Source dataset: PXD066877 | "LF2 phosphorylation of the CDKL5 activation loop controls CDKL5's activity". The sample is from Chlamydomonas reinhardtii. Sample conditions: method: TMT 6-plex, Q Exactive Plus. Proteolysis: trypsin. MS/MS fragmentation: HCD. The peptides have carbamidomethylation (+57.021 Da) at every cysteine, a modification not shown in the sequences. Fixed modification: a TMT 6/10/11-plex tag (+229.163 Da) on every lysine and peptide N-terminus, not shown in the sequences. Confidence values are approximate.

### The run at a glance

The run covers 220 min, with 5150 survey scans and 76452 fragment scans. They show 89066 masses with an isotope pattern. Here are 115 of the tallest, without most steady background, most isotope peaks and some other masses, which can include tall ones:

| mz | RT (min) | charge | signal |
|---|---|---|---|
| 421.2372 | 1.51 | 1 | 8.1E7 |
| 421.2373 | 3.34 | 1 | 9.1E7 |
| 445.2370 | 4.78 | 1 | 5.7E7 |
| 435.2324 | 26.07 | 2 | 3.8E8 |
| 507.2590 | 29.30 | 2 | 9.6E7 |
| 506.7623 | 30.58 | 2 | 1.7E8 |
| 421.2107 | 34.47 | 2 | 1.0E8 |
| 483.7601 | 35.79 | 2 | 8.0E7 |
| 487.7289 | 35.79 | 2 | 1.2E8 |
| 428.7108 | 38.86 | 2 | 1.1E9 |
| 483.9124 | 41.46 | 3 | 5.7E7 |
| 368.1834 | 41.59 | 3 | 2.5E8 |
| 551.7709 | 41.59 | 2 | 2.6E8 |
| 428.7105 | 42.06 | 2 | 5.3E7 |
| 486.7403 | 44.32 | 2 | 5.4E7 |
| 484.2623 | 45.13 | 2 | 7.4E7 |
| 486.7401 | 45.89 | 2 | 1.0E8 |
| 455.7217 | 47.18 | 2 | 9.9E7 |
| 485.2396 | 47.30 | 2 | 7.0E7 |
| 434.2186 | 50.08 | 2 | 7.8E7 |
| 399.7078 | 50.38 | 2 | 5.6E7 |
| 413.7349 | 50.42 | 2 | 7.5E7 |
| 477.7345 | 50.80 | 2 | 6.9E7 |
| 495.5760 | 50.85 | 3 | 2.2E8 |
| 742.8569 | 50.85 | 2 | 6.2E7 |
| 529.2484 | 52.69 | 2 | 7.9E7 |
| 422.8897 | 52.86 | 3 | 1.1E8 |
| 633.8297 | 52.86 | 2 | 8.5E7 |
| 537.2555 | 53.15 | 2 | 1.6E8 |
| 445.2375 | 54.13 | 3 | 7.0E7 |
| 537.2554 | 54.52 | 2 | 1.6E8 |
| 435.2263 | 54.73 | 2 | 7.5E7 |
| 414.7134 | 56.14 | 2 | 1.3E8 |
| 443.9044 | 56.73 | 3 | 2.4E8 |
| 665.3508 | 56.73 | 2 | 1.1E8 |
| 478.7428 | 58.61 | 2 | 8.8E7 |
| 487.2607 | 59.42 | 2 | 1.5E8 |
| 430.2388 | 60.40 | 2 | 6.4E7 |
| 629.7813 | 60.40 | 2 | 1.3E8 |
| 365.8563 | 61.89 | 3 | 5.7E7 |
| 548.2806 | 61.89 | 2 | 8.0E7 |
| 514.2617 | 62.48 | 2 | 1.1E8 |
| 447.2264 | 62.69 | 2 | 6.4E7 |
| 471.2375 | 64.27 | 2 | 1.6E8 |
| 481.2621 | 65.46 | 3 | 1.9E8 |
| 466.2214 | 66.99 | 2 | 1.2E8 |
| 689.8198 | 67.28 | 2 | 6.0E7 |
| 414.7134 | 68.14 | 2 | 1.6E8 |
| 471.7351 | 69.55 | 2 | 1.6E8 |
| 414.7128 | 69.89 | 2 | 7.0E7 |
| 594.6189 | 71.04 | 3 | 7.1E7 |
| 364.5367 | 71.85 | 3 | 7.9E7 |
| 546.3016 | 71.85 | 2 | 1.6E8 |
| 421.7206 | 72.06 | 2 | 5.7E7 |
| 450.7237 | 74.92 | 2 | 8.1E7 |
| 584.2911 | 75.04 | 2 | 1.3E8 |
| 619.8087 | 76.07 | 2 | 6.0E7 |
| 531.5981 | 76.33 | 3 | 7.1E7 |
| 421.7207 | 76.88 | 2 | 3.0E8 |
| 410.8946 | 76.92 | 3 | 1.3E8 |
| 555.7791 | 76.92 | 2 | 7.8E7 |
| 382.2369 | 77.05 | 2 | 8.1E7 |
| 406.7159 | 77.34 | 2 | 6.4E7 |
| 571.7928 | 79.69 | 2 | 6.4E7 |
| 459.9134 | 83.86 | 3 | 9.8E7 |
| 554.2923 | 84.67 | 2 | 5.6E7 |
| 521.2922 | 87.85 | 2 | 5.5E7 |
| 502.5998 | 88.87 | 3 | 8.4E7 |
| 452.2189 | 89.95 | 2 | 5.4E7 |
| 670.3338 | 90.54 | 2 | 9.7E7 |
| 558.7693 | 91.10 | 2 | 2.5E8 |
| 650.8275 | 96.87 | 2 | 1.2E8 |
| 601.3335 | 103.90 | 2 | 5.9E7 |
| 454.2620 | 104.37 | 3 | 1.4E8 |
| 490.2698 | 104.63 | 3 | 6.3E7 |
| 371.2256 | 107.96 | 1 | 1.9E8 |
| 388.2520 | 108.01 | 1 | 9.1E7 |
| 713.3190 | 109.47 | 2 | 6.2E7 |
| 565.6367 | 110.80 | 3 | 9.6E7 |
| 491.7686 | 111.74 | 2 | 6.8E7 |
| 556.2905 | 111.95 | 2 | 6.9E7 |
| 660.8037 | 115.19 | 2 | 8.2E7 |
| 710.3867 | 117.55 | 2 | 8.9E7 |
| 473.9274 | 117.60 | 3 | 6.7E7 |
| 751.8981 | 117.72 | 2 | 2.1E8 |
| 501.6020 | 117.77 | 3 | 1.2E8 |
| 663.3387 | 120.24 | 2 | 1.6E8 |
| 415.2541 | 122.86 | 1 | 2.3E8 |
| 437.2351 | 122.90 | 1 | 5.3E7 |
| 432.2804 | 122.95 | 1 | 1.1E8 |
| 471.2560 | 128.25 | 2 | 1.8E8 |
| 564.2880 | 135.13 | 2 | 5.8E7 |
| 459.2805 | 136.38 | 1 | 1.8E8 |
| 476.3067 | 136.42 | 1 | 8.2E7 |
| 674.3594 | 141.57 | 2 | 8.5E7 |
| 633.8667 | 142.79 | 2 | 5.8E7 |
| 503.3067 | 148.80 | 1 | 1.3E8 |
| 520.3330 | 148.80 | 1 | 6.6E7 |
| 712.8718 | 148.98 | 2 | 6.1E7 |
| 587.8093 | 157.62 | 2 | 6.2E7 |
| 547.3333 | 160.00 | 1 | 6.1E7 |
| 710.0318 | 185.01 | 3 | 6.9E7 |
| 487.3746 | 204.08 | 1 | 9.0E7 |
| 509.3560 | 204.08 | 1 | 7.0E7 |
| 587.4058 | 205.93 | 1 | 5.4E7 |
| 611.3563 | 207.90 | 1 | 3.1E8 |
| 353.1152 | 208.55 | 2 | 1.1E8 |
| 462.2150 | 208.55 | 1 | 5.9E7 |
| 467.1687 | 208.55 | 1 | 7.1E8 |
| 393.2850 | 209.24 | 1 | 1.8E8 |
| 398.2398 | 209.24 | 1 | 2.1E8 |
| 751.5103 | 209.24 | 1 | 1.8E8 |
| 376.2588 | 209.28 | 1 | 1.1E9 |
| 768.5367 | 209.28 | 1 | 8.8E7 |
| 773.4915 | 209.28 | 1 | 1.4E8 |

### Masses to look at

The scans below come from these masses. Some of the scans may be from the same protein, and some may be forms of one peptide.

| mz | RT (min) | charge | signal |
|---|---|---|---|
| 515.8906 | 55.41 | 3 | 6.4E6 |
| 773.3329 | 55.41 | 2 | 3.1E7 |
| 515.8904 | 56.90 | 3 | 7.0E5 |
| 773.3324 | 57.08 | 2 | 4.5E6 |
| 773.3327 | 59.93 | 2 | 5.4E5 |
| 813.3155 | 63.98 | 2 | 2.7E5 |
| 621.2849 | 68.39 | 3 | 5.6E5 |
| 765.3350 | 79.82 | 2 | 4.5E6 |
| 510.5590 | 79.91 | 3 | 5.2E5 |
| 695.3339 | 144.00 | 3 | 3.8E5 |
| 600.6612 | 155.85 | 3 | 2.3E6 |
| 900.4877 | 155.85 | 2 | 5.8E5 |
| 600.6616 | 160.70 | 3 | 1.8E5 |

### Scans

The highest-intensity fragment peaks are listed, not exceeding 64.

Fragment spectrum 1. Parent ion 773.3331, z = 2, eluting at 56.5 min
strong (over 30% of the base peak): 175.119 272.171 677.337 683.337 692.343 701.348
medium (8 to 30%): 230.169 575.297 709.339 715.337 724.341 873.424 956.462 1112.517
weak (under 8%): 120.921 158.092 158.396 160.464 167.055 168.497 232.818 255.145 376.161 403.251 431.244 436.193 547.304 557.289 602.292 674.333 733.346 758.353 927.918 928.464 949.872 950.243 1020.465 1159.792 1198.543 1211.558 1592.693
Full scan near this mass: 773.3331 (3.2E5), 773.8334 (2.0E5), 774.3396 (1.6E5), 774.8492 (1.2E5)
Likeliest peptide: GGSGSPSGGM(+15.99)SS(+79.97)PR
Confidence in the match: good
Other possibilities: none
Protein: PAS domain-containing protein (CHLRE_08g362100v5, A0A2K3DGM5)
Ion assignments:
ion	m/z
y2	272.171
y1	175.119
b5	575.297
precursor-H3PO4^2+	724.341
b9	873.424
intact tag	230.169
b10-CH4SO	956.462
y2-NH3	255.145
a5	547.304
b5-H2O	557.289
a3	403.251
b10	1020.465
b3	431.244
y1-NH3	158.092

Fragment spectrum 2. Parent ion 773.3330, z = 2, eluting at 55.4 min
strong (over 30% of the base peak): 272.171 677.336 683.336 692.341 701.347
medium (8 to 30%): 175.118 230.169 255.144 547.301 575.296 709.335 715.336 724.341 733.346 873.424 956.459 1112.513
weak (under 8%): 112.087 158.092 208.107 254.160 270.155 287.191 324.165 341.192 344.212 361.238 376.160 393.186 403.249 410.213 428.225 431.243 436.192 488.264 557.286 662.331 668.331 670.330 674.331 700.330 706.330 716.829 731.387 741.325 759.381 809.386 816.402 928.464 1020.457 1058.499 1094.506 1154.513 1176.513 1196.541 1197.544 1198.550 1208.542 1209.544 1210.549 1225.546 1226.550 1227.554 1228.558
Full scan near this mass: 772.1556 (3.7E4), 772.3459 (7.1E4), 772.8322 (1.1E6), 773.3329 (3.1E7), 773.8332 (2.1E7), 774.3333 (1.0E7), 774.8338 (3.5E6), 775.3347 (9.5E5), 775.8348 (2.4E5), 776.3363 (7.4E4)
Same precursor as scan 1. Recurring here: that scan's b3, b5, b9, b10, y1 and y2.
Likeliest peptide: GGSGSPSGGM(+15.99)SS(+79.97)PR
Confidence in the match: firm
Other possibilities: none
Protein: PAS domain-containing protein (CHLRE_08g362100v5, A0A2K3DGM5)
Ion assignments:
ion	m/z
y2	272.171
b5	575.296
precursor-H3PO4^2+	724.341
y1	175.118
b9	873.424
intact tag	230.169
b10-CH4SO	956.459
a5	547.301
y2-NH3	255.144
b4	488.264
b7	759.381
a3	403.249
b3	431.243
precursor-CH4SO^2+	741.325
b1	287.191
b12-H3PO4	1176.513
b8	816.402
b2	344.212
b5-H2O	557.286
a7	731.387
immonium R-NH3	112.087
y2-H2O	254.160
b10	1020.457
y4-H3PO4	428.225
y3-H3PO4	341.192
y1-NH3	158.092

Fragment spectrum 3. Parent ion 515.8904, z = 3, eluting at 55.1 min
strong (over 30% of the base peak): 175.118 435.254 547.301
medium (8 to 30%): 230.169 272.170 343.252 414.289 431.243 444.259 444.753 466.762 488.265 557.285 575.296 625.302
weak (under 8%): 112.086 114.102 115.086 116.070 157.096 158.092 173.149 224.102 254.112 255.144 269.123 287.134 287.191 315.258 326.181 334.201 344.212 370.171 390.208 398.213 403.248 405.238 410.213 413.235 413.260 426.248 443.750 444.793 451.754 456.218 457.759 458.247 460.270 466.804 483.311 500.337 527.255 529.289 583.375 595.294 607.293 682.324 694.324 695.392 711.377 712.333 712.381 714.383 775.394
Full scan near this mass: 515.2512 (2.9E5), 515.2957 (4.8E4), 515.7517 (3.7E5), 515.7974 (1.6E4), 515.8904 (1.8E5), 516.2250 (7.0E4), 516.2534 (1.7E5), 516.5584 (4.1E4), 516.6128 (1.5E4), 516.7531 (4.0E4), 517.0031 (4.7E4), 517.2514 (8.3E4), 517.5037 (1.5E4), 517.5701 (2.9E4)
The same neutral mass as scan 2, at another charge and at about the same time. The peaks in common include that scan's b1, b2, b3, b4, b5, y1 and y2.
Likeliest peptide: GGSGSPSGGM(+15.99)SS(+79.97)PR
Confidence in the match: fair
Other possibilities: GGSGSPSGGM(+15.99)S(+79.97)SPR - speculative; GGSGSPS(+79.97)GGM(+15.99)SSPR - speculative
The doubt is over which residue is modified.
Protein: PAS domain-containing protein (CHLRE_08g362100v5, A0A2K3DGM5)
Ion assignments (first sequence):
ion	m/z
y1	175.118
a5	547.301
y2	272.170
b4	488.265
b5	575.296
intact tag	230.169
b5-H2O	557.285
b3	431.243
y1-NH3	158.092
a3	403.248
a4	460.270
immonium R-NH3	112.086
b2	344.212
b1	287.191
y2-NH3	255.144
b3-H2O	413.235

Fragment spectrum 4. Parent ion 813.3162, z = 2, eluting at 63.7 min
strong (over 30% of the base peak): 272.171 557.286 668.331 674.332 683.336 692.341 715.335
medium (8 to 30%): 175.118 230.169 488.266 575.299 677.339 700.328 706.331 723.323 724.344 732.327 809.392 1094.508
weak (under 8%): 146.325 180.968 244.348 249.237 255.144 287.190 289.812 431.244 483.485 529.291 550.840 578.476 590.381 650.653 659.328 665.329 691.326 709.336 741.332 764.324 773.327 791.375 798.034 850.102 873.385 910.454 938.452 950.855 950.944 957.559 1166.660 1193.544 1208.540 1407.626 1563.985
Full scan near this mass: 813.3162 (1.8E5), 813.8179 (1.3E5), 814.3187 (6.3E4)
Relative to scan 1, the neutral mass is about 79.97 Da heavier. The peaks in common include scan 1's b3, y1 and y2.
Likeliest peptide: GGSGS(+79.97)PSGGM(+15.99)SS(+79.97)PR
Confidence in the match: fair
Other possibilities: GGSGSPS(+79.97)GGM(+15.99)SS(+79.97)PR - speculative
The doubt is over which residue is modified.
Protein: PAS domain-containing protein (CHLRE_08g362100v5, A0A2K3DGM5), if the peptide is right
Ion assignments (first sequence):
ion	m/z
y2	272.171
b5-H3PO4	557.286
y1	175.118
intact tag	230.169
b4	488.266
y9-H3PO4	873.385
b1	287.190
precursor-H3PO4^2+	764.324
y2-NH3	255.144
b3	431.244

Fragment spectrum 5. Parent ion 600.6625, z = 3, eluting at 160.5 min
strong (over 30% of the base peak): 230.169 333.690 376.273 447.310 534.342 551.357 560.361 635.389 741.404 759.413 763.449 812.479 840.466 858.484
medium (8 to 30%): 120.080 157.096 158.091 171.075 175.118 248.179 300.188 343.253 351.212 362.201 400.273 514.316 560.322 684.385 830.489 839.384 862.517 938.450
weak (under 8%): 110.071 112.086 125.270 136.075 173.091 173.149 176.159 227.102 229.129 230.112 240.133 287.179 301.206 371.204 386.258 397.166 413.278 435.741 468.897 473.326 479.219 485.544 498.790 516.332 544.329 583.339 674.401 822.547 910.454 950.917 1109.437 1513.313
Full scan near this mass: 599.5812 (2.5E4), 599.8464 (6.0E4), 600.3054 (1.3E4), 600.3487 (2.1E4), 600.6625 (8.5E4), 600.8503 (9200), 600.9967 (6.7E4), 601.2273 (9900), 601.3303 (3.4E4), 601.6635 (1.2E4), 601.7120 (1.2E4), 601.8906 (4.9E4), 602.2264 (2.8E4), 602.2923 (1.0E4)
Likeliest peptide: LGNS(+79.97)TGVVGATSAK
Confidence in the match: good
Other possibilities: LGNST(+79.97)GVVGATSAK - speculative
The doubt is over which residue is modified.
Protein: PAS domain-containing protein (CHLRE_08g362100v5, A0A2K3DGM5)
Ion assignments (first sequence):
ion	m/z
intact tag	230.169
y1	376.273
y2	447.310
b6-H3PO4	741.404
y3	534.342
y4	635.389
b7-H3PO4	840.466
y6	763.449
b5-H3PO4	684.385
b7	938.450
b6	839.384
b3	514.316
b1	343.253
internal GV	157.096
y7	862.517
b2	400.273
a7	910.454
y3-H2O	516.332
internal GAT	230.112
b4-H3PO4	583.339
internal AT	173.091

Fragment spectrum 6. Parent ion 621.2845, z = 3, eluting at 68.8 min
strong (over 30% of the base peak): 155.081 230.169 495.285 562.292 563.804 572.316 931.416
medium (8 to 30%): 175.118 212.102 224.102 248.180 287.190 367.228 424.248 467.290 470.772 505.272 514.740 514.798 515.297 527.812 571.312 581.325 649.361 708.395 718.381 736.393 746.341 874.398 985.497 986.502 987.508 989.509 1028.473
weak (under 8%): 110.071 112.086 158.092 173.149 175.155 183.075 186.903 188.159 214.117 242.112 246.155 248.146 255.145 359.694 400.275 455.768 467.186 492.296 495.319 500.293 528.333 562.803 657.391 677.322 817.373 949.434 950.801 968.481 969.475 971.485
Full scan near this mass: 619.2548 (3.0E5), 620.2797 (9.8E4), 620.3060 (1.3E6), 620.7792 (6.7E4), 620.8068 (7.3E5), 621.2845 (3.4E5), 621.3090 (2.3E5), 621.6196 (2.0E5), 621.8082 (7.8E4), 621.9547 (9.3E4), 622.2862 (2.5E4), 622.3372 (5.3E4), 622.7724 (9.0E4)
Likeliest peptide: HGAPGSPGGAS(+79.97)DGGTTAR
Confidence in the match: firm
Other possibilities: none
Protein: PAS domain-containing protein (CHLRE_08g362100v5, A0A2K3DGM5)
Ion assignments:
ion	m/z
b3	495.285
y6	562.292
y11-H3PO4	931.416
intact tag	230.169
internal PG	155.081
b2	424.248
y1	175.118
a3	467.290
a6	708.395
b6	736.393
b1	367.228
internal PGS-H2O	224.102
internal PGG	212.102
y12-H3PO4^2+	514.740
b5	649.361
b6-H2O	718.381
y8-H3PO4	746.341
y10-H3PO4	874.398
y12-H3PO4	1028.473
y5	505.272
internal PGS	242.112
immonium H	110.071
y9-H3PO4	817.373
y1-NH3	158.092
y7	677.322
b6-H2O^2+	359.694
immonium R-NH3	112.086
y2	246.155
b3^2+	248.146

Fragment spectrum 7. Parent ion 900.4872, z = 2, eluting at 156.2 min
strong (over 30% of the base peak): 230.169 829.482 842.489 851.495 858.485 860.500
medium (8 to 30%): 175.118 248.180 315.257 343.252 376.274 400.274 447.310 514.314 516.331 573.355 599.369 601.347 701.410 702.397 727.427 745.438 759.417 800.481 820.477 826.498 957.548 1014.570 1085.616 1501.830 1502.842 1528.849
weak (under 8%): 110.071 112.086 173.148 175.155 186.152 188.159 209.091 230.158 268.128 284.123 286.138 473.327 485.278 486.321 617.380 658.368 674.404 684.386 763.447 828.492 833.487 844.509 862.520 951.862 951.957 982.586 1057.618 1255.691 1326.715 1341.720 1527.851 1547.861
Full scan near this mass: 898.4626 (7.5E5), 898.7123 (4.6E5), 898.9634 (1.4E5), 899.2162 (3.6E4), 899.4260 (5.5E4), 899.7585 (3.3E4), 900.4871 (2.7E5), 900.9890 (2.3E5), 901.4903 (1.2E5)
The same neutral mass as scan 5, in a different charge state, but 4 min earlier. A modification may sit on another residue here, which would move the fragments between the two sites. Shared peaks include that scan's b1, b2, b3, y1 and y2.
Likeliest peptide: LGNSTGVVGATS(+79.97)AK
Confidence in the match: firm
Other possibilities: none
Protein: PAS domain-containing protein (CHLRE_08g362100v5, A0A2K3DGM5)
Ion assignments:
ion	m/z
intact tag	230.169
precursor-H3PO4^2+	851.495
b7	858.485
y2	447.310
b8	957.548
y1	376.274
b6	759.417
b1	343.252
b3	514.314
a4	573.355
b10	1085.616
b4	601.347
y3-H3PO4	516.331
a1	315.257
b5	702.397
b9	1014.570
b2	400.274
y6-H3PO4	745.438
y4-H3PO4	617.380
b12-H3PO4	1255.691
y7-H3PO4	844.509
a10	1057.618
a5	674.404
b13-H3PO4	1326.715
b5-H2O	684.386
a3	486.321

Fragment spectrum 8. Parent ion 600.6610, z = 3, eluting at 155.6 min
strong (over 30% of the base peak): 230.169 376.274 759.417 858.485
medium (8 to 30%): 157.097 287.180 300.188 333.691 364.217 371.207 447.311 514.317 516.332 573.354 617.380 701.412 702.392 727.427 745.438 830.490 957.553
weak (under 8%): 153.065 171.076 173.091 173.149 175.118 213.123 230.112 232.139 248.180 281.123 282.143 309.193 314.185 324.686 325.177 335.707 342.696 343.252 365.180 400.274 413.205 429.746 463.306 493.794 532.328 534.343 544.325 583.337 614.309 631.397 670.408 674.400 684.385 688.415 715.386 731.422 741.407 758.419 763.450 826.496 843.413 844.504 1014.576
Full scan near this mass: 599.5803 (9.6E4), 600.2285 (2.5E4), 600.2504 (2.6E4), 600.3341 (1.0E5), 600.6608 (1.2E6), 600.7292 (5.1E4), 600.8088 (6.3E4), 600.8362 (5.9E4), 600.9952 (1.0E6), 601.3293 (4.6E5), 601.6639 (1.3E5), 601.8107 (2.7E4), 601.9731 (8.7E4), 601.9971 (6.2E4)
Same neutral mass as scan 7, at another charge. Recurring here: scan 7's b3, b5, b6, b7, b8, b9, y1 and y2.
Likeliest peptide: LGNSTGVVGATS(+79.97)AK
Confidence in the match: good
Other possibilities: LGNSTGVVGAT(+79.97)SAK - speculative
The doubt is over which residue is modified.
Protein: PAS domain-containing protein (CHLRE_08g362100v5, A0A2K3DGM5)
Ion assignments (first sequence):
ion	m/z
b6	759.417
b7	858.485
y1	376.274
intact tag	230.169
a7	830.490
y2	447.311
y3-H3PO4	516.332
y6-H3PO4	745.438
y4-H3PO4	617.380
b5	702.392
b3	514.317
b8	957.553
internal GV	157.097
b9	1014.576
b6-H2O	741.407
a6	731.422
b2	400.274
b1	343.252
y3	614.309
b4-H2O	583.337
a5	674.400
internal AT	173.091
y5-H3PO4	688.415
b5-H2O	684.385
y4-H3PO4^2+	309.193
y6	843.413
y7-H3PO4	844.504
internal GAT	230.112
y6-H2O^2+	413.205

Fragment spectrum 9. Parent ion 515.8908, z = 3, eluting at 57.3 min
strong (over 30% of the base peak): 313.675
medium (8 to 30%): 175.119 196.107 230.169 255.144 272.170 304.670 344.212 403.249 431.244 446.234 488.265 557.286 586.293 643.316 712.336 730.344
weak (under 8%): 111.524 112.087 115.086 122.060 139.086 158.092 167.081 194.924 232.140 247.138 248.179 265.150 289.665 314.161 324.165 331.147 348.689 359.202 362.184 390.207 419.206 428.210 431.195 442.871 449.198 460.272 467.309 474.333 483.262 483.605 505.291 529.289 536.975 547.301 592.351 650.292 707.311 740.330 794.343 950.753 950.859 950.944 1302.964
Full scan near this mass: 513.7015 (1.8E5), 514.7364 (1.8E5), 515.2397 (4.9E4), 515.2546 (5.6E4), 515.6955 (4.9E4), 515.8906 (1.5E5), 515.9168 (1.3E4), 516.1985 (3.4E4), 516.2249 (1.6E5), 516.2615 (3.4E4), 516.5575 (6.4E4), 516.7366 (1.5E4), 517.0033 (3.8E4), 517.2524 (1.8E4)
Same neutral mass as scan 2, at another charge, but 2 min later. A modification may sit on another residue here, which would move the fragments between the two sites. The peaks in common include scan 2's b2, b3, b4, y1 and y2.
Likeliest peptide: GGSGS(+79.97)PSGGM(+15.99)SSPR
Confidence in the match: firm
Other possibilities: none
Protein: PAS domain-containing protein (CHLRE_08g362100v5, A0A2K3DGM5)
Ion assignments:
ion	m/z
y8-CH4SO	730.344
b3	431.244
y7-CH4SO	643.316
y2	272.170
b5-H3PO4	557.286
y1	175.119
y2-NH3	255.144
b4	488.265
y4	446.234
y6-CH4SO	586.293
intact tag	230.169
a3	403.249
b2	344.212
y7	707.311
y3	359.202
a4	460.272
y8	794.343
y1-NH3	158.092
y6	650.292
immonium R-NH3	112.087

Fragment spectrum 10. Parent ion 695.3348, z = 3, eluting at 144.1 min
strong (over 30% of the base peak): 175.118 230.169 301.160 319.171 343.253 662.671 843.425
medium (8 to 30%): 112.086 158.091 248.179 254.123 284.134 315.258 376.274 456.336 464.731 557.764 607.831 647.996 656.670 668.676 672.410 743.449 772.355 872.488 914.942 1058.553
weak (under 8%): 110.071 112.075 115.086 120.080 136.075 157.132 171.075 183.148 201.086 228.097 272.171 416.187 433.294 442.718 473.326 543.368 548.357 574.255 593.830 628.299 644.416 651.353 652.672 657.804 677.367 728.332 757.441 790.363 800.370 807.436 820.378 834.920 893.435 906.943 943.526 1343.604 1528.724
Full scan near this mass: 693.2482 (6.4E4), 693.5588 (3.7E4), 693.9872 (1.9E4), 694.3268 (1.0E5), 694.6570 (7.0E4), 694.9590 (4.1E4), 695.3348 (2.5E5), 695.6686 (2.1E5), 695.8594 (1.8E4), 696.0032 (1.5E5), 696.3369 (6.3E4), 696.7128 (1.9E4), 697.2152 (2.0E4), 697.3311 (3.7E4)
Likeliest peptide: LISEAEADRPTSADGS(+79.97)R
Confidence in the match: good
Other possibilities: none
Protein: PAS domain-containing protein (CHLRE_08g362100v5, A0A2K3DGM5)
Ion assignments:
ion	m/z
precursor-H3PO4^3+	662.671
y3-H3PO4	301.160
intact tag	230.169
b14^2+	843.425
y1	175.118
b1	343.253
y9-H3PO4^2+	464.731
b4	672.410
b8	1058.553
y8-H3PO4	772.355
b2	456.336
b9^2+	607.831
b5	743.449
b6	872.488
immonium R-NH3	112.086
y1-NH3	158.091
a1	315.258
y11-H3PO4^2+	557.764
b7	943.526
y13-H3PO4^2+	657.804
y4-H3PO4	416.187
b3	543.368
internal EA	201.086
a4	644.416
b14-NH3^2+	834.920
y6-H3PO4	574.255

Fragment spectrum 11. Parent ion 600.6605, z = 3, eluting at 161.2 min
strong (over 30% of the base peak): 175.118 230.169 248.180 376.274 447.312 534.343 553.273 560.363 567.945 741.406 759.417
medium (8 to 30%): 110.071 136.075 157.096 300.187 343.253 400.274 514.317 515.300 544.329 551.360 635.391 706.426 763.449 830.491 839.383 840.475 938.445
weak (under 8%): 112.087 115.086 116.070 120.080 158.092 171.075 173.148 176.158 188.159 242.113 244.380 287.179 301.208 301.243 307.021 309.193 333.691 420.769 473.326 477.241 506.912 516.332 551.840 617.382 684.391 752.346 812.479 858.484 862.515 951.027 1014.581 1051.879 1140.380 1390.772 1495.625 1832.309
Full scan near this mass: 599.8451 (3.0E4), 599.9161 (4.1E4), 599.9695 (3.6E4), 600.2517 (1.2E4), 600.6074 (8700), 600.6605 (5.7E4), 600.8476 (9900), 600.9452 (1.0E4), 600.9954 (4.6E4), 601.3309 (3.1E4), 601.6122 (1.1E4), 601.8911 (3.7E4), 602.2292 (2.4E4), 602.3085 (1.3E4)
The same neutral mass as scan 7, at another charge, but 5 min later. A modification may sit on another residue here, which would move the fragments between the two sites. Shared peaks include scan 7's b1, b2, b3, y1 and y2.
Likeliest peptide: LGNS(+79.97)TGVVGATSAK
Confidence in the match: fair
Other possibilities: LGNST(+79.97)GVVGATSAK - speculative
The doubt is over which residue is modified.
Protein: PAS domain-containing protein (CHLRE_08g362100v5, A0A2K3DGM5)
Ion assignments (first sequence):
ion	m/z
intact tag	230.169
y1	376.274
y2	447.312
b6-H3PO4	741.406
y3	534.343
y4	635.391
b6	839.383
b7-H3PO4	840.475
y6	763.449
b2	400.274
y5	706.426
b7	938.445
b1	343.253
b3	514.317
y3-H2O	516.332
y7	862.515
y4-H2O	617.382
b5-H3PO4	684.391
y4-H2O^2+	309.193

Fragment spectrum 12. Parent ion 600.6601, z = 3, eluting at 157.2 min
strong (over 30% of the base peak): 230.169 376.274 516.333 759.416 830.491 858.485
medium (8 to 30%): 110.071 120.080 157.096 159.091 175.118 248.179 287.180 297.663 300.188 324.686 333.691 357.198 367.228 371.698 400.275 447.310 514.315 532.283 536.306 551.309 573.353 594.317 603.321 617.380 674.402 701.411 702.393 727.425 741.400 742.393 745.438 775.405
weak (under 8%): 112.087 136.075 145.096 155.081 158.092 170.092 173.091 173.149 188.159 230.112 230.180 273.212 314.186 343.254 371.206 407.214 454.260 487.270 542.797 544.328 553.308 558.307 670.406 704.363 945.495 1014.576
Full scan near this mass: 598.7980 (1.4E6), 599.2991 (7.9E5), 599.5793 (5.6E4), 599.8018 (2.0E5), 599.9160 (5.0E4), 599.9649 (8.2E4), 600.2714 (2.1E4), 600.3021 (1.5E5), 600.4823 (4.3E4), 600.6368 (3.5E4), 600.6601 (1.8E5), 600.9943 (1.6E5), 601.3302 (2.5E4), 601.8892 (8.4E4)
Same neutral mass as scan 7, in a different charge state. Recurring here: scan 7's b2, b3, b5, b6, b7, b9, y1 and y2.
Likeliest peptide: LGNSTGVVGATS(+79.97)AK
Confidence in the match: good
Other possibilities: LGNSTGVVGAT(+79.97)SAK - speculative
The doubt is over which residue is modified.
Protein: PAS domain-containing protein (CHLRE_08g362100v5, A0A2K3DGM5)
Ion assignments (first sequence):
ion	m/z
b6	759.416
intact tag	230.169
y1	376.274
b7	858.485
y3-H3PO4	516.333
a7	830.491
y2	447.310
b3	514.315
b5	702.393
y4-H3PO4	617.380
y6-H3PO4	745.438
b6-NH3	742.393
b6-H2O	741.400
b2	400.275
a5	674.402
b1	343.254
b9	1014.576
internal GAT	230.112

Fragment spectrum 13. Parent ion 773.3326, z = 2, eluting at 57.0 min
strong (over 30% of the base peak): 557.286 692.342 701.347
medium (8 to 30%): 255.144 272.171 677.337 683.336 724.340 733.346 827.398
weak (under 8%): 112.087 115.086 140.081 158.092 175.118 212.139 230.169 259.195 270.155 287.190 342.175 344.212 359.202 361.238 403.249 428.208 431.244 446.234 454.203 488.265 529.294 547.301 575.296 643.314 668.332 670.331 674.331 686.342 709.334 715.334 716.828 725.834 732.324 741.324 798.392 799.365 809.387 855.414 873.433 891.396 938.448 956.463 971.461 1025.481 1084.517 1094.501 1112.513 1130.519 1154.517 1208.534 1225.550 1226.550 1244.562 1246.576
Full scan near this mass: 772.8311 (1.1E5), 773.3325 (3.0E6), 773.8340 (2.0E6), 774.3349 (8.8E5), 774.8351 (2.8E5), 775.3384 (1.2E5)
Same neutral mass as scan 9, in a different charge state and at about the same time. Shared peaks include scan 9's b2, b3, b4, y1, y2, y3 and y4.
Likeliest peptide: GGSGS(+79.97)PSGGM(+15.99)SSPR
Confidence in the match: good
Other possibilities: GGSGSPS(+79.97)GGM(+15.99)SSPR - speculative
The doubt is over which residue is modified.
Protein: PAS domain-containing protein (CHLRE_08g362100v5, A0A2K3DGM5)
Ion assignments (first sequence):
ion	m/z
b5-H3PO4	557.286
y9-CH4SO	827.398
precursor-H3PO4^2+	724.340
y2-NH3	255.144
y2	272.171
intact tag	230.169
precursor-CH4SO^2+	741.324
y9	891.396
b4	488.265
y3	359.202
b3	431.244
y1	175.118
a3	403.249
y7-CH4SO	643.314
b1	287.190
y4	446.234
b9-H3PO4	855.414
b2	344.212
b8-H3PO4	798.392
y1-NH3	158.092
y3-NH3	342.175
immonium R-NH3	112.087
a1	259.195

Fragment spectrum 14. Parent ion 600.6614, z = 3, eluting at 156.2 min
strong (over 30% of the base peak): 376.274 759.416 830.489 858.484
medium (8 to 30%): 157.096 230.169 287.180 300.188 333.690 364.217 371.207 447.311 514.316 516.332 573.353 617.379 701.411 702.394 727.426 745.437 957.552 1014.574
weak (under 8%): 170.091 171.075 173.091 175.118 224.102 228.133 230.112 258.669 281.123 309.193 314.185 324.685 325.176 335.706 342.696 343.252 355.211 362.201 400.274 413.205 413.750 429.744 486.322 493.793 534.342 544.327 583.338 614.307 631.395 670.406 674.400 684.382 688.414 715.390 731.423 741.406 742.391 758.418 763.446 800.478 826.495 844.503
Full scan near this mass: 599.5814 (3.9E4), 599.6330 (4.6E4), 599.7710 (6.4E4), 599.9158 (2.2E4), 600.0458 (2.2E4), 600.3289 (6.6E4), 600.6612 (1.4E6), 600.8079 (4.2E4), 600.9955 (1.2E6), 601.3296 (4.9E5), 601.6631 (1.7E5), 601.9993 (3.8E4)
Same precursor as scan 8. Recurring here: scan 8's b5, b6, b7, b8, b9, y1, y2 and y3.
Likeliest peptide: LGNSTGVVGATS(+79.97)AK
Confidence in the match: firm
Other possibilities: none
Protein: PAS domain-containing protein (CHLRE_08g362100v5, A0A2K3DGM5)
Ion assignments:
ion	m/z
b6	759.416
b7	858.484
y1	376.274
a7	830.489
y3-H3PO4	516.332
y2	447.311
intact tag	230.169
y6-H3PO4	745.437
b5	702.394
y4-H3PO4	617.379
b3	514.316
b8	957.552
internal GV	157.096
b9	1014.574
b6-H2O	741.406
a6	731.423
b1	343.252
b2	400.274
y4-H3PO4^2+	309.193
a5	674.400
y3	614.307
y3-H3PO4^2+	258.669
y5-H3PO4	688.414
internal AT	173.091
y7-H3PO4	844.503
b5-H2O	684.382
b6-NH3	742.391
a3	486.322
b4-H2O	583.338
internal VGA	228.133
internal GAT	230.112
y6-H2O^2+	413.205

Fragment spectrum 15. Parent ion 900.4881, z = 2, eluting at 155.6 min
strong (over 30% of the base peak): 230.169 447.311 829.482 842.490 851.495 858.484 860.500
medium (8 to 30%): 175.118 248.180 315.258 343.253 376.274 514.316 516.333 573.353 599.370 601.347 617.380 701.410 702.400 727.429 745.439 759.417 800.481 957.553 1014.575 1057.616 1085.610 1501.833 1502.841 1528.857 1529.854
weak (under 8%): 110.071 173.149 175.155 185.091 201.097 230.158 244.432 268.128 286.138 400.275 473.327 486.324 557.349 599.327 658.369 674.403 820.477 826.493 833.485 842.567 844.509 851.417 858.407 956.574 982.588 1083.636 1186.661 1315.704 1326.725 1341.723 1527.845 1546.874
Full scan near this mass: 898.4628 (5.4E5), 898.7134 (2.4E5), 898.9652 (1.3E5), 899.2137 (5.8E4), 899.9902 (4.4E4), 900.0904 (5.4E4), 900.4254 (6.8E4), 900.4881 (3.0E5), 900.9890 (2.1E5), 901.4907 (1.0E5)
The same neutral mass as scan 8, in a different charge state and at about the same time. Shared peaks include scan 8's b3, b5, b6, b7, b8, b9, y1 and y2.
Likeliest peptide: LGNSTGVVGATS(+79.97)AK
Confidence in the match: firm
Other possibilities: none
Protein: PAS domain-containing protein (CHLRE_08g362100v5, A0A2K3DGM5)
Ion assignments:
ion	m/z
intact tag	230.169
precursor-H3PO4^2+	851.495
b7	858.484
y2	447.311
y1	376.274
b6	759.417
b8	957.553
b1	343.253
b10	1085.610
a4	573.353
b3	514.316
b4	601.347
a1	315.258
b9	1014.575
b5	702.400
y4-H3PO4	617.380
y6-H3PO4	745.439
y3-H3PO4	516.333
a10	1057.616
b2	400.275
a3	486.324
y7-H3PO4	844.509
a5	674.403
b11	1186.661
b13-H3PO4	1326.725

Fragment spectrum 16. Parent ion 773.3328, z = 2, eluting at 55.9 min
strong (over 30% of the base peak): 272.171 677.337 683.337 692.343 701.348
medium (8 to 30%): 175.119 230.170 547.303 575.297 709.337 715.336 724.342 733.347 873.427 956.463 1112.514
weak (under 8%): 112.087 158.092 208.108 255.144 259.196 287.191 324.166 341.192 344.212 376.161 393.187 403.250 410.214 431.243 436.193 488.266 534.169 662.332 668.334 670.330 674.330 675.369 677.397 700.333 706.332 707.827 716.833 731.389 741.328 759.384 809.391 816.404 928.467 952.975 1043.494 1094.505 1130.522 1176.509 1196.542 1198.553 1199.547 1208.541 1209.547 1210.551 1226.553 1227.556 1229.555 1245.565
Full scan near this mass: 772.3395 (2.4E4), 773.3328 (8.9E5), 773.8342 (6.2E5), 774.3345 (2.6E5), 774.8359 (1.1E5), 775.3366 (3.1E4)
Same precursor as scan 2. Recurring here: scan 2's b3, b4, b5, b7, b8, b9, y1 and y2.
Likeliest peptide: GGSGSPSGGM(+15.99)SS(+79.97)PR
Confidence in the match: good
Other possibilities: none
Protein: PAS domain-containing protein (CHLRE_08g362100v5, A0A2K3DGM5)
Ion assignments:
ion	m/z
y2	272.171
precursor-H3PO4^2+	724.342
b5	575.297
y1	175.119
b9	873.427
a5	547.303
intact tag	230.170
b10-CH4SO	956.463
y2-NH3	255.144
b8	816.404
b7	759.384
b3	431.243
a3	403.250
b4	488.266
b12-H3PO4	1176.509
b2	344.212
b1	287.191
a7	731.389
y3-H3PO4	341.192
precursor-CH4SO^2+	741.328
b11-CH4SO	1043.494
immonium R-NH3	112.087
a1	259.196
y1-NH3	158.092

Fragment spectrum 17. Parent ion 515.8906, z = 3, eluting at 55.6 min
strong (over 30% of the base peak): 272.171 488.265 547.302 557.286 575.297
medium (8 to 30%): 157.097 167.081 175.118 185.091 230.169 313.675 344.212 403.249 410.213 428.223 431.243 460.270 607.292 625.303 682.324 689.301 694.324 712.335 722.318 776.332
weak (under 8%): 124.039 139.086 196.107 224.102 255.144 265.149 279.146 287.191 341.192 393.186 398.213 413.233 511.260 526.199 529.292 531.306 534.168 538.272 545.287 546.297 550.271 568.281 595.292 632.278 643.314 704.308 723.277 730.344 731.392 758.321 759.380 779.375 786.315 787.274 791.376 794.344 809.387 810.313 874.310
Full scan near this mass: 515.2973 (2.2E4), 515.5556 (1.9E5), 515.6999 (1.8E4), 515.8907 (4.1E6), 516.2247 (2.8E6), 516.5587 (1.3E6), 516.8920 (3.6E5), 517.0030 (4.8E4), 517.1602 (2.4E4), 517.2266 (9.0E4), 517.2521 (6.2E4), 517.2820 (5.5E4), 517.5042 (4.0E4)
The same precursor as scan 9, but 2 min earlier. A modification may sit on another residue here, which would move the fragments between the two sites. Recurring here: scan 9's b2, b3, b4, y1 and y2.
Likeliest peptide: GGSGSPSGGM(+15.99)SS(+79.97)PR
Confidence in the match: good
Other possibilities: none
Protein: PAS domain-containing protein (CHLRE_08g362100v5, A0A2K3DGM5)
Ion assignments:
ion	m/z
a5	547.302
b5	575.297
y2	272.171
b4	488.265
b5-H2O	557.286
b3	431.243
y1	175.118
internal SP-CO	157.097
a4	460.270
y8-H3PO4	776.332
y4-H3PO4	428.223
intact tag	230.169
y7-H3PO4	689.301
a3	403.249
internal SP	185.091
b2	344.212
internal SP-H2O	167.081
y8-CH4SO	810.313
b3-H2O	413.233
y2-NH3	255.144
y8	874.310
y7-CH4SO	723.277
b1	287.191
y3-H3PO4	341.192
y6-H3PO4	632.278
y4	526.199
b7	759.380
y7	787.274

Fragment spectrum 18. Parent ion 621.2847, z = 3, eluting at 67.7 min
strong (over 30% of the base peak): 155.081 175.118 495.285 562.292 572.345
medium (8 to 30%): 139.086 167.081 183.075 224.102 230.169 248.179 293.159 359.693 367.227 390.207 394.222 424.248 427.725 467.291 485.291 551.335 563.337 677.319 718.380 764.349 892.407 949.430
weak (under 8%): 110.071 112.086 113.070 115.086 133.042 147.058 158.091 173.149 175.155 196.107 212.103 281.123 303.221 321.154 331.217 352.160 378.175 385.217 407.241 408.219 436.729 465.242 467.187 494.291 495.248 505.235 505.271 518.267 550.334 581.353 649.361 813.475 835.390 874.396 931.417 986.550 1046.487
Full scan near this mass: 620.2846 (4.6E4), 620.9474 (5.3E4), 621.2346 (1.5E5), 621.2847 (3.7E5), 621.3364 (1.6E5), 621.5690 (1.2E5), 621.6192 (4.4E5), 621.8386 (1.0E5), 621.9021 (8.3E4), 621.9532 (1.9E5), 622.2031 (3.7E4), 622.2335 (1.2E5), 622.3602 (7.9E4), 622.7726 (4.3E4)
Same precursor as scan 6. A modification may sit on another residue here, which would move the fragments between the two sites. The peaks in common include that scan's b1, b2, b3, b5, y1, y5, y6 and y7.
Likeliest peptide: HGAPGS(+79.97)PGGASDGGTTAR
Confidence in the match: firm
Other possibilities: none
Protein: PAS domain-containing protein (CHLRE_08g362100v5, A0A2K3DGM5)
Ion assignments:
ion	m/z
b3	495.285
y6	562.292
internal PG	155.081
y1	175.118
b2	424.248
a3	467.291
intact tag	230.169
y8	764.349
y11	949.430
b6-H3PO4	718.380
b6-H3PO4^2+	359.693
y10	892.407
y7	677.319
b1	367.227
immonium H	110.071
y1-NH3	158.091
y9	835.390
b7-H3PO4^2+	408.219
y11-H2O	931.417
y10-H2O	874.396
internal PGG	212.103
b5	649.361
b9-H3PO4^2+	465.242
b8-H3PO4^2+	436.729
immonium R-NH3	112.086
y12	1046.487
y5	505.271

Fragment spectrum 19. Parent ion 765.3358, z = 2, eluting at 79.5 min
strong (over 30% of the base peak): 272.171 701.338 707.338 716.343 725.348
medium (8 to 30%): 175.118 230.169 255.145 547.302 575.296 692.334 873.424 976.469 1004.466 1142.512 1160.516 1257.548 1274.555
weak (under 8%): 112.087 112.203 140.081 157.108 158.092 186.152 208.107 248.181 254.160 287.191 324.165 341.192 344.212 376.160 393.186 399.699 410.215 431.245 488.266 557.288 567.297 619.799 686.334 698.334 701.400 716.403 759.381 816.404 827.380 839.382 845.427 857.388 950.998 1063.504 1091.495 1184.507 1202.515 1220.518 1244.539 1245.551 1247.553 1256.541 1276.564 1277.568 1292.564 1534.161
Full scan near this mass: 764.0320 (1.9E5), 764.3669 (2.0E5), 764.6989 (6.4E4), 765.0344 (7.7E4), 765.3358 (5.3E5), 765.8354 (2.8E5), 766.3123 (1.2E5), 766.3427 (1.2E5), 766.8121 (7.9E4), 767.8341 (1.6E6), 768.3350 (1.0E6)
Against scan 17, this peptide measures about 15.99 Da lighter. Shared peaks include that scan's b1, b2, b3, b4, b5, b7, y1 and y2.
Likeliest peptide: GGSGSPSGGMSS(+79.97)PR
Confidence in the match: firm
Other possibilities: none
Protein: PAS domain-containing protein (CHLRE_08g362100v5, A0A2K3DGM5)
Ion assignments:
ion	m/z
precursor-H3PO4^2+	716.343
y2	272.171
y1	175.118
b5	575.296
intact tag	230.169
b9	873.424
b10	1004.466
b12-H3PO4	1160.516
a5	547.302
a10	976.469
y2-NH3	255.145
b3	431.245
b7	759.381
b1	287.191
b8	816.404
y2-H2O	254.160
b4	488.266
b5-H2O	557.288
b2	344.212
y1-H2O	157.108
b11	1091.495
y1-NH3	158.092
a9	845.427
y9-H3PO4	857.388
y3-H3PO4	341.192
immonium R-NH3	112.087
a11	1063.504

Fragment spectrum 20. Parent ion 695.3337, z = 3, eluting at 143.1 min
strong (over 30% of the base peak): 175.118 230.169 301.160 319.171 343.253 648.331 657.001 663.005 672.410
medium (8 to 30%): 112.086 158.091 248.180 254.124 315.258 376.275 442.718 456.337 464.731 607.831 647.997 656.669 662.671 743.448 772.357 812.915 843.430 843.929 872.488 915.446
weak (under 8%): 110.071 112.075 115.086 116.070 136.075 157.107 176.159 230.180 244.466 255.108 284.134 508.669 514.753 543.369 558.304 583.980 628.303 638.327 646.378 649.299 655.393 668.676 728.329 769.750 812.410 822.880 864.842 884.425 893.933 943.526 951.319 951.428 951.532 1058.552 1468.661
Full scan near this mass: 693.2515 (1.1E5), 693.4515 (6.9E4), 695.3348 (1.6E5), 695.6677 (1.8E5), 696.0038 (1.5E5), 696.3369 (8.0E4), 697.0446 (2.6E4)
Same precursor as scan 10. Recurring here: scan 10's b4, b5, b6, b7, b8, b9^2+, b14^2+ and y1.
Likeliest peptide: LISEAEADRPTSADGS(+79.97)R
Confidence in the match: tentative
Other possibilities: LISEAEADRPTS(+79.97)ADGSR - speculative; LISEAEADRPT(+79.97)SADGSR - speculative
The doubt is over which residue is modified.
Protein: PAS domain-containing protein (CHLRE_08g362100v5, A0A2K3DGM5)
Ion assignments (first sequence):
ion	m/z
intact tag	230.169
y3-H3PO4	301.160
y1	175.118
b1	343.253
b4	672.410
precursor-H3PO4^3+	662.671
a1	315.258
b14^2+ M+1	843.929
b5	743.448
b6	872.488
y8-H3PO4	772.357
y1-NH3	158.091
b9^2+	607.831
immonium R-NH3	112.086
b14^2+	843.430
b2	456.337
y9-H3PO4^2+	464.731
b8	1058.552
b7	943.526
b3	543.369
y1-H2O	157.107

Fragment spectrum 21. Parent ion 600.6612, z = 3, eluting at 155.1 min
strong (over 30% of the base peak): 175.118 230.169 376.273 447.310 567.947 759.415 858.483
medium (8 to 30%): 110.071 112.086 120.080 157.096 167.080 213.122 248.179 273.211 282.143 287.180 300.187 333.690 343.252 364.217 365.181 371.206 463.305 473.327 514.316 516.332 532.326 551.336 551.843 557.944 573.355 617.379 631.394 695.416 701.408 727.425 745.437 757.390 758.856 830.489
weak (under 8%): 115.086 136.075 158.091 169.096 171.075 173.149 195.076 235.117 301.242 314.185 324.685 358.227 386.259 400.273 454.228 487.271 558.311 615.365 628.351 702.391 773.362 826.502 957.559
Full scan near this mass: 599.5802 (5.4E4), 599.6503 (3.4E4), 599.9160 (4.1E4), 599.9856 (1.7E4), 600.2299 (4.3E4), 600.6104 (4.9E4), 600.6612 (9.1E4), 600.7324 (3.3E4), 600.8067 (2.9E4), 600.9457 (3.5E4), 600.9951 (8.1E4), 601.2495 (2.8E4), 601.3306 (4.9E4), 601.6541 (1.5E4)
Same neutral mass as scan 15, in a different charge state and at about the same time. The peaks in common include scan 15's b2, b3, b5, b6, b7, b8, y1 and y2.
Likeliest peptide: LGNSTGVVGATS(+79.97)AK
Confidence in the match: good
Other possibilities: LGNSTGVVGAT(+79.97)SAK - speculative
The doubt is over which residue is modified.
Protein: PAS domain-containing protein (CHLRE_08g362100v5, A0A2K3DGM5)
Ion assignments (first sequence):
ion	m/z
b6	759.415
intact tag	230.169
y1	376.273
b7	858.483
y2	447.310
y3-H3PO4	516.332
a7	830.489
y6-H3PO4	745.437
b3	514.316
y4-H3PO4	617.379
b1	343.252
b2	400.273
b8	957.559
b5	702.391

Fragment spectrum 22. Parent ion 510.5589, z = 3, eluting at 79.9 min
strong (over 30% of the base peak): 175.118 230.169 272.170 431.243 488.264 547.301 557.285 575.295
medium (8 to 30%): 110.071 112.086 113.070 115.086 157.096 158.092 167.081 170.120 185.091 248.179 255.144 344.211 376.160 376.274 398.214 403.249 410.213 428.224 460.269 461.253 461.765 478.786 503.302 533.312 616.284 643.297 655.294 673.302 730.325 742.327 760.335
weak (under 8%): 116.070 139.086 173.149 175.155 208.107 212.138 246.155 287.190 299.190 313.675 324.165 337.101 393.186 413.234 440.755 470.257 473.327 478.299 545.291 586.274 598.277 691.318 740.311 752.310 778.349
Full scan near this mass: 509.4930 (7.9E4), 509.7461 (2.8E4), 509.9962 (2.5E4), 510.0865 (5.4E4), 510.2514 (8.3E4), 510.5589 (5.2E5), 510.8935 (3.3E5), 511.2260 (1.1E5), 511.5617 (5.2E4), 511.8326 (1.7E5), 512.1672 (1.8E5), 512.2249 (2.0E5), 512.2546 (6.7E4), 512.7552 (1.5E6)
Same neutral mass as scan 19, in a different charge state and at about the same time. Recurring here: scan 19's b1, b2, b3, b4, b5, y1 and y2.
Likeliest peptide: GGSGSPSGGMSS(+79.97)PR
Confidence in the match: good
Other possibilities: GGSGSPSGGMS(+79.97)SPR - speculative
The doubt is over which residue is modified.
Protein: PAS domain-containing protein (CHLRE_08g362100v5, A0A2K3DGM5)
Ion assignments (first sequence):
ion	m/z
a5	547.301
b5	575.295
y2	272.170
b4	488.264
intact tag	230.169
y1	175.118
b5-H2O	557.285
b3	431.243
y8-H3PO4	760.335
y7-H3PO4	673.302
internal SP-CO	157.096
y4-H3PO4	428.224
a4	460.269
internal SP-H2O	167.081
y2-NH3	255.144
a3	403.249
internal SP	185.091
y1-NH3	158.092
y6-H3PO4	616.284
b2	344.211
immonium R-NH3	112.086
b3-H2O	413.234
b4-H2O	470.257
b1	287.190

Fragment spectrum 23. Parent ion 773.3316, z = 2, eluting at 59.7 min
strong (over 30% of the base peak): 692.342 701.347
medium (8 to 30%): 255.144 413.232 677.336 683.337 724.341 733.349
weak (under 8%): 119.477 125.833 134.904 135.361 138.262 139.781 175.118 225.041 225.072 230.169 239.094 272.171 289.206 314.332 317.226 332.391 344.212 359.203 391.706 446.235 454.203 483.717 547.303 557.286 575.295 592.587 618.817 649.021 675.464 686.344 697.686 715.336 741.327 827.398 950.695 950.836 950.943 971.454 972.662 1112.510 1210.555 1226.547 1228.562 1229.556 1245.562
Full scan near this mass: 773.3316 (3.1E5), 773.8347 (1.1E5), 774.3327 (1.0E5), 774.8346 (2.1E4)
Likeliest peptide: GGSGSPS(+79.97)GGM(+15.99)SSPR
Confidence in the match: tentative
Other possibilities: GGS(+79.97)GSPSGGM(+15.99)SSPR - speculative; GGSGS(+79.97)PSGGM(+15.99)SSPR - speculative
The doubt is over which residue is modified.
Protein: PAS domain-containing protein (CHLRE_08g362100v5, A0A2K3DGM5)
Ion assignments (first sequence):
ion	m/z
precursor-H3PO4^2+	724.341
b3-H2O	413.232
y2-NH3	255.144
y2	272.171
b5-H2O	557.286
intact tag	230.169
precursor-CH4SO^2+	741.327
b2	344.212
a5	547.303
y4	446.235
y3	359.203
b5	575.295
y1	175.118

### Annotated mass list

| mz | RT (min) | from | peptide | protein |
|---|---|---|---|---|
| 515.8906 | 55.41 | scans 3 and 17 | GGSGSPSGGM(+15.99)SS(+79.97)PR | PAS domain-containing protein (A0A2K3DGM5) |
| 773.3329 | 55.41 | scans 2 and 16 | GGSGSPSGGM(+15.99)SS(+79.97)PR | PAS domain-containing protein (A0A2K3DGM5) |
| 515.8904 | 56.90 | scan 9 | GGSGS(+79.97)PSGGM(+15.99)SSPR | PAS domain-containing protein (A0A2K3DGM5) |
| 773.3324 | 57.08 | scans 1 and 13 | GGSGS(+79.97)PSGGM(+15.99)SSPR (site uncertain) | PAS domain-containing protein (A0A2K3DGM5) |
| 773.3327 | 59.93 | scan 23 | GGSGSPS(+79.97)GGM(+15.99)SSPR (site uncertain) | PAS domain-containing protein (A0A2K3DGM5) |
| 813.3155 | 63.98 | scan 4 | GGSGS(+79.97)PSGGM(+15.99)SS(+79.97)PR (uncertain) | PAS domain-containing protein (A0A2K3DGM5), if the peptide is right |
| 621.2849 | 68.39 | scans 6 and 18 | HGAPGSPGGAS(+79.97)DGGTTAR | PAS domain-containing protein (A0A2K3DGM5) |
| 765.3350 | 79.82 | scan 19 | GGSGSPSGGMSS(+79.97)PR | PAS domain-containing protein (A0A2K3DGM5) |
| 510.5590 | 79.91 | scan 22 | GGSGSPSGGMSS(+79.97)PR (site uncertain) | PAS domain-containing protein (A0A2K3DGM5) |
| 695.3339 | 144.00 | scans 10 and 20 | LISEAEADRPTSADGS(+79.97)R | PAS domain-containing protein (A0A2K3DGM5) |
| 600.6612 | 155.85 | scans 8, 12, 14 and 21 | LGNSTGVVGATS(+79.97)AK | PAS domain-containing protein (A0A2K3DGM5) |
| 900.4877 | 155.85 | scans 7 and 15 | LGNSTGVVGATS(+79.97)AK | PAS domain-containing protein (A0A2K3DGM5) |
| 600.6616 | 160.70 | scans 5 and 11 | LGNS(+79.97)TGVVGATSAK (site uncertain) | PAS domain-containing protein (A0A2K3DGM5) |

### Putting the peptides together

- Scans 1, 2, 3, 5, 6, 7, 8, 9, 10, 11, 12, 13, 14, 15, 16, 17, 18, 19, 20, 21, 22 and 23: 4 peptides of PAS domain-containing protein (CHLRE_08g362100v5, A0A2K3DGM5). These scans cover residues 798-832, 1204-1217 and 1370-1383 of its 2848 residues. Scan 4 may belong here too.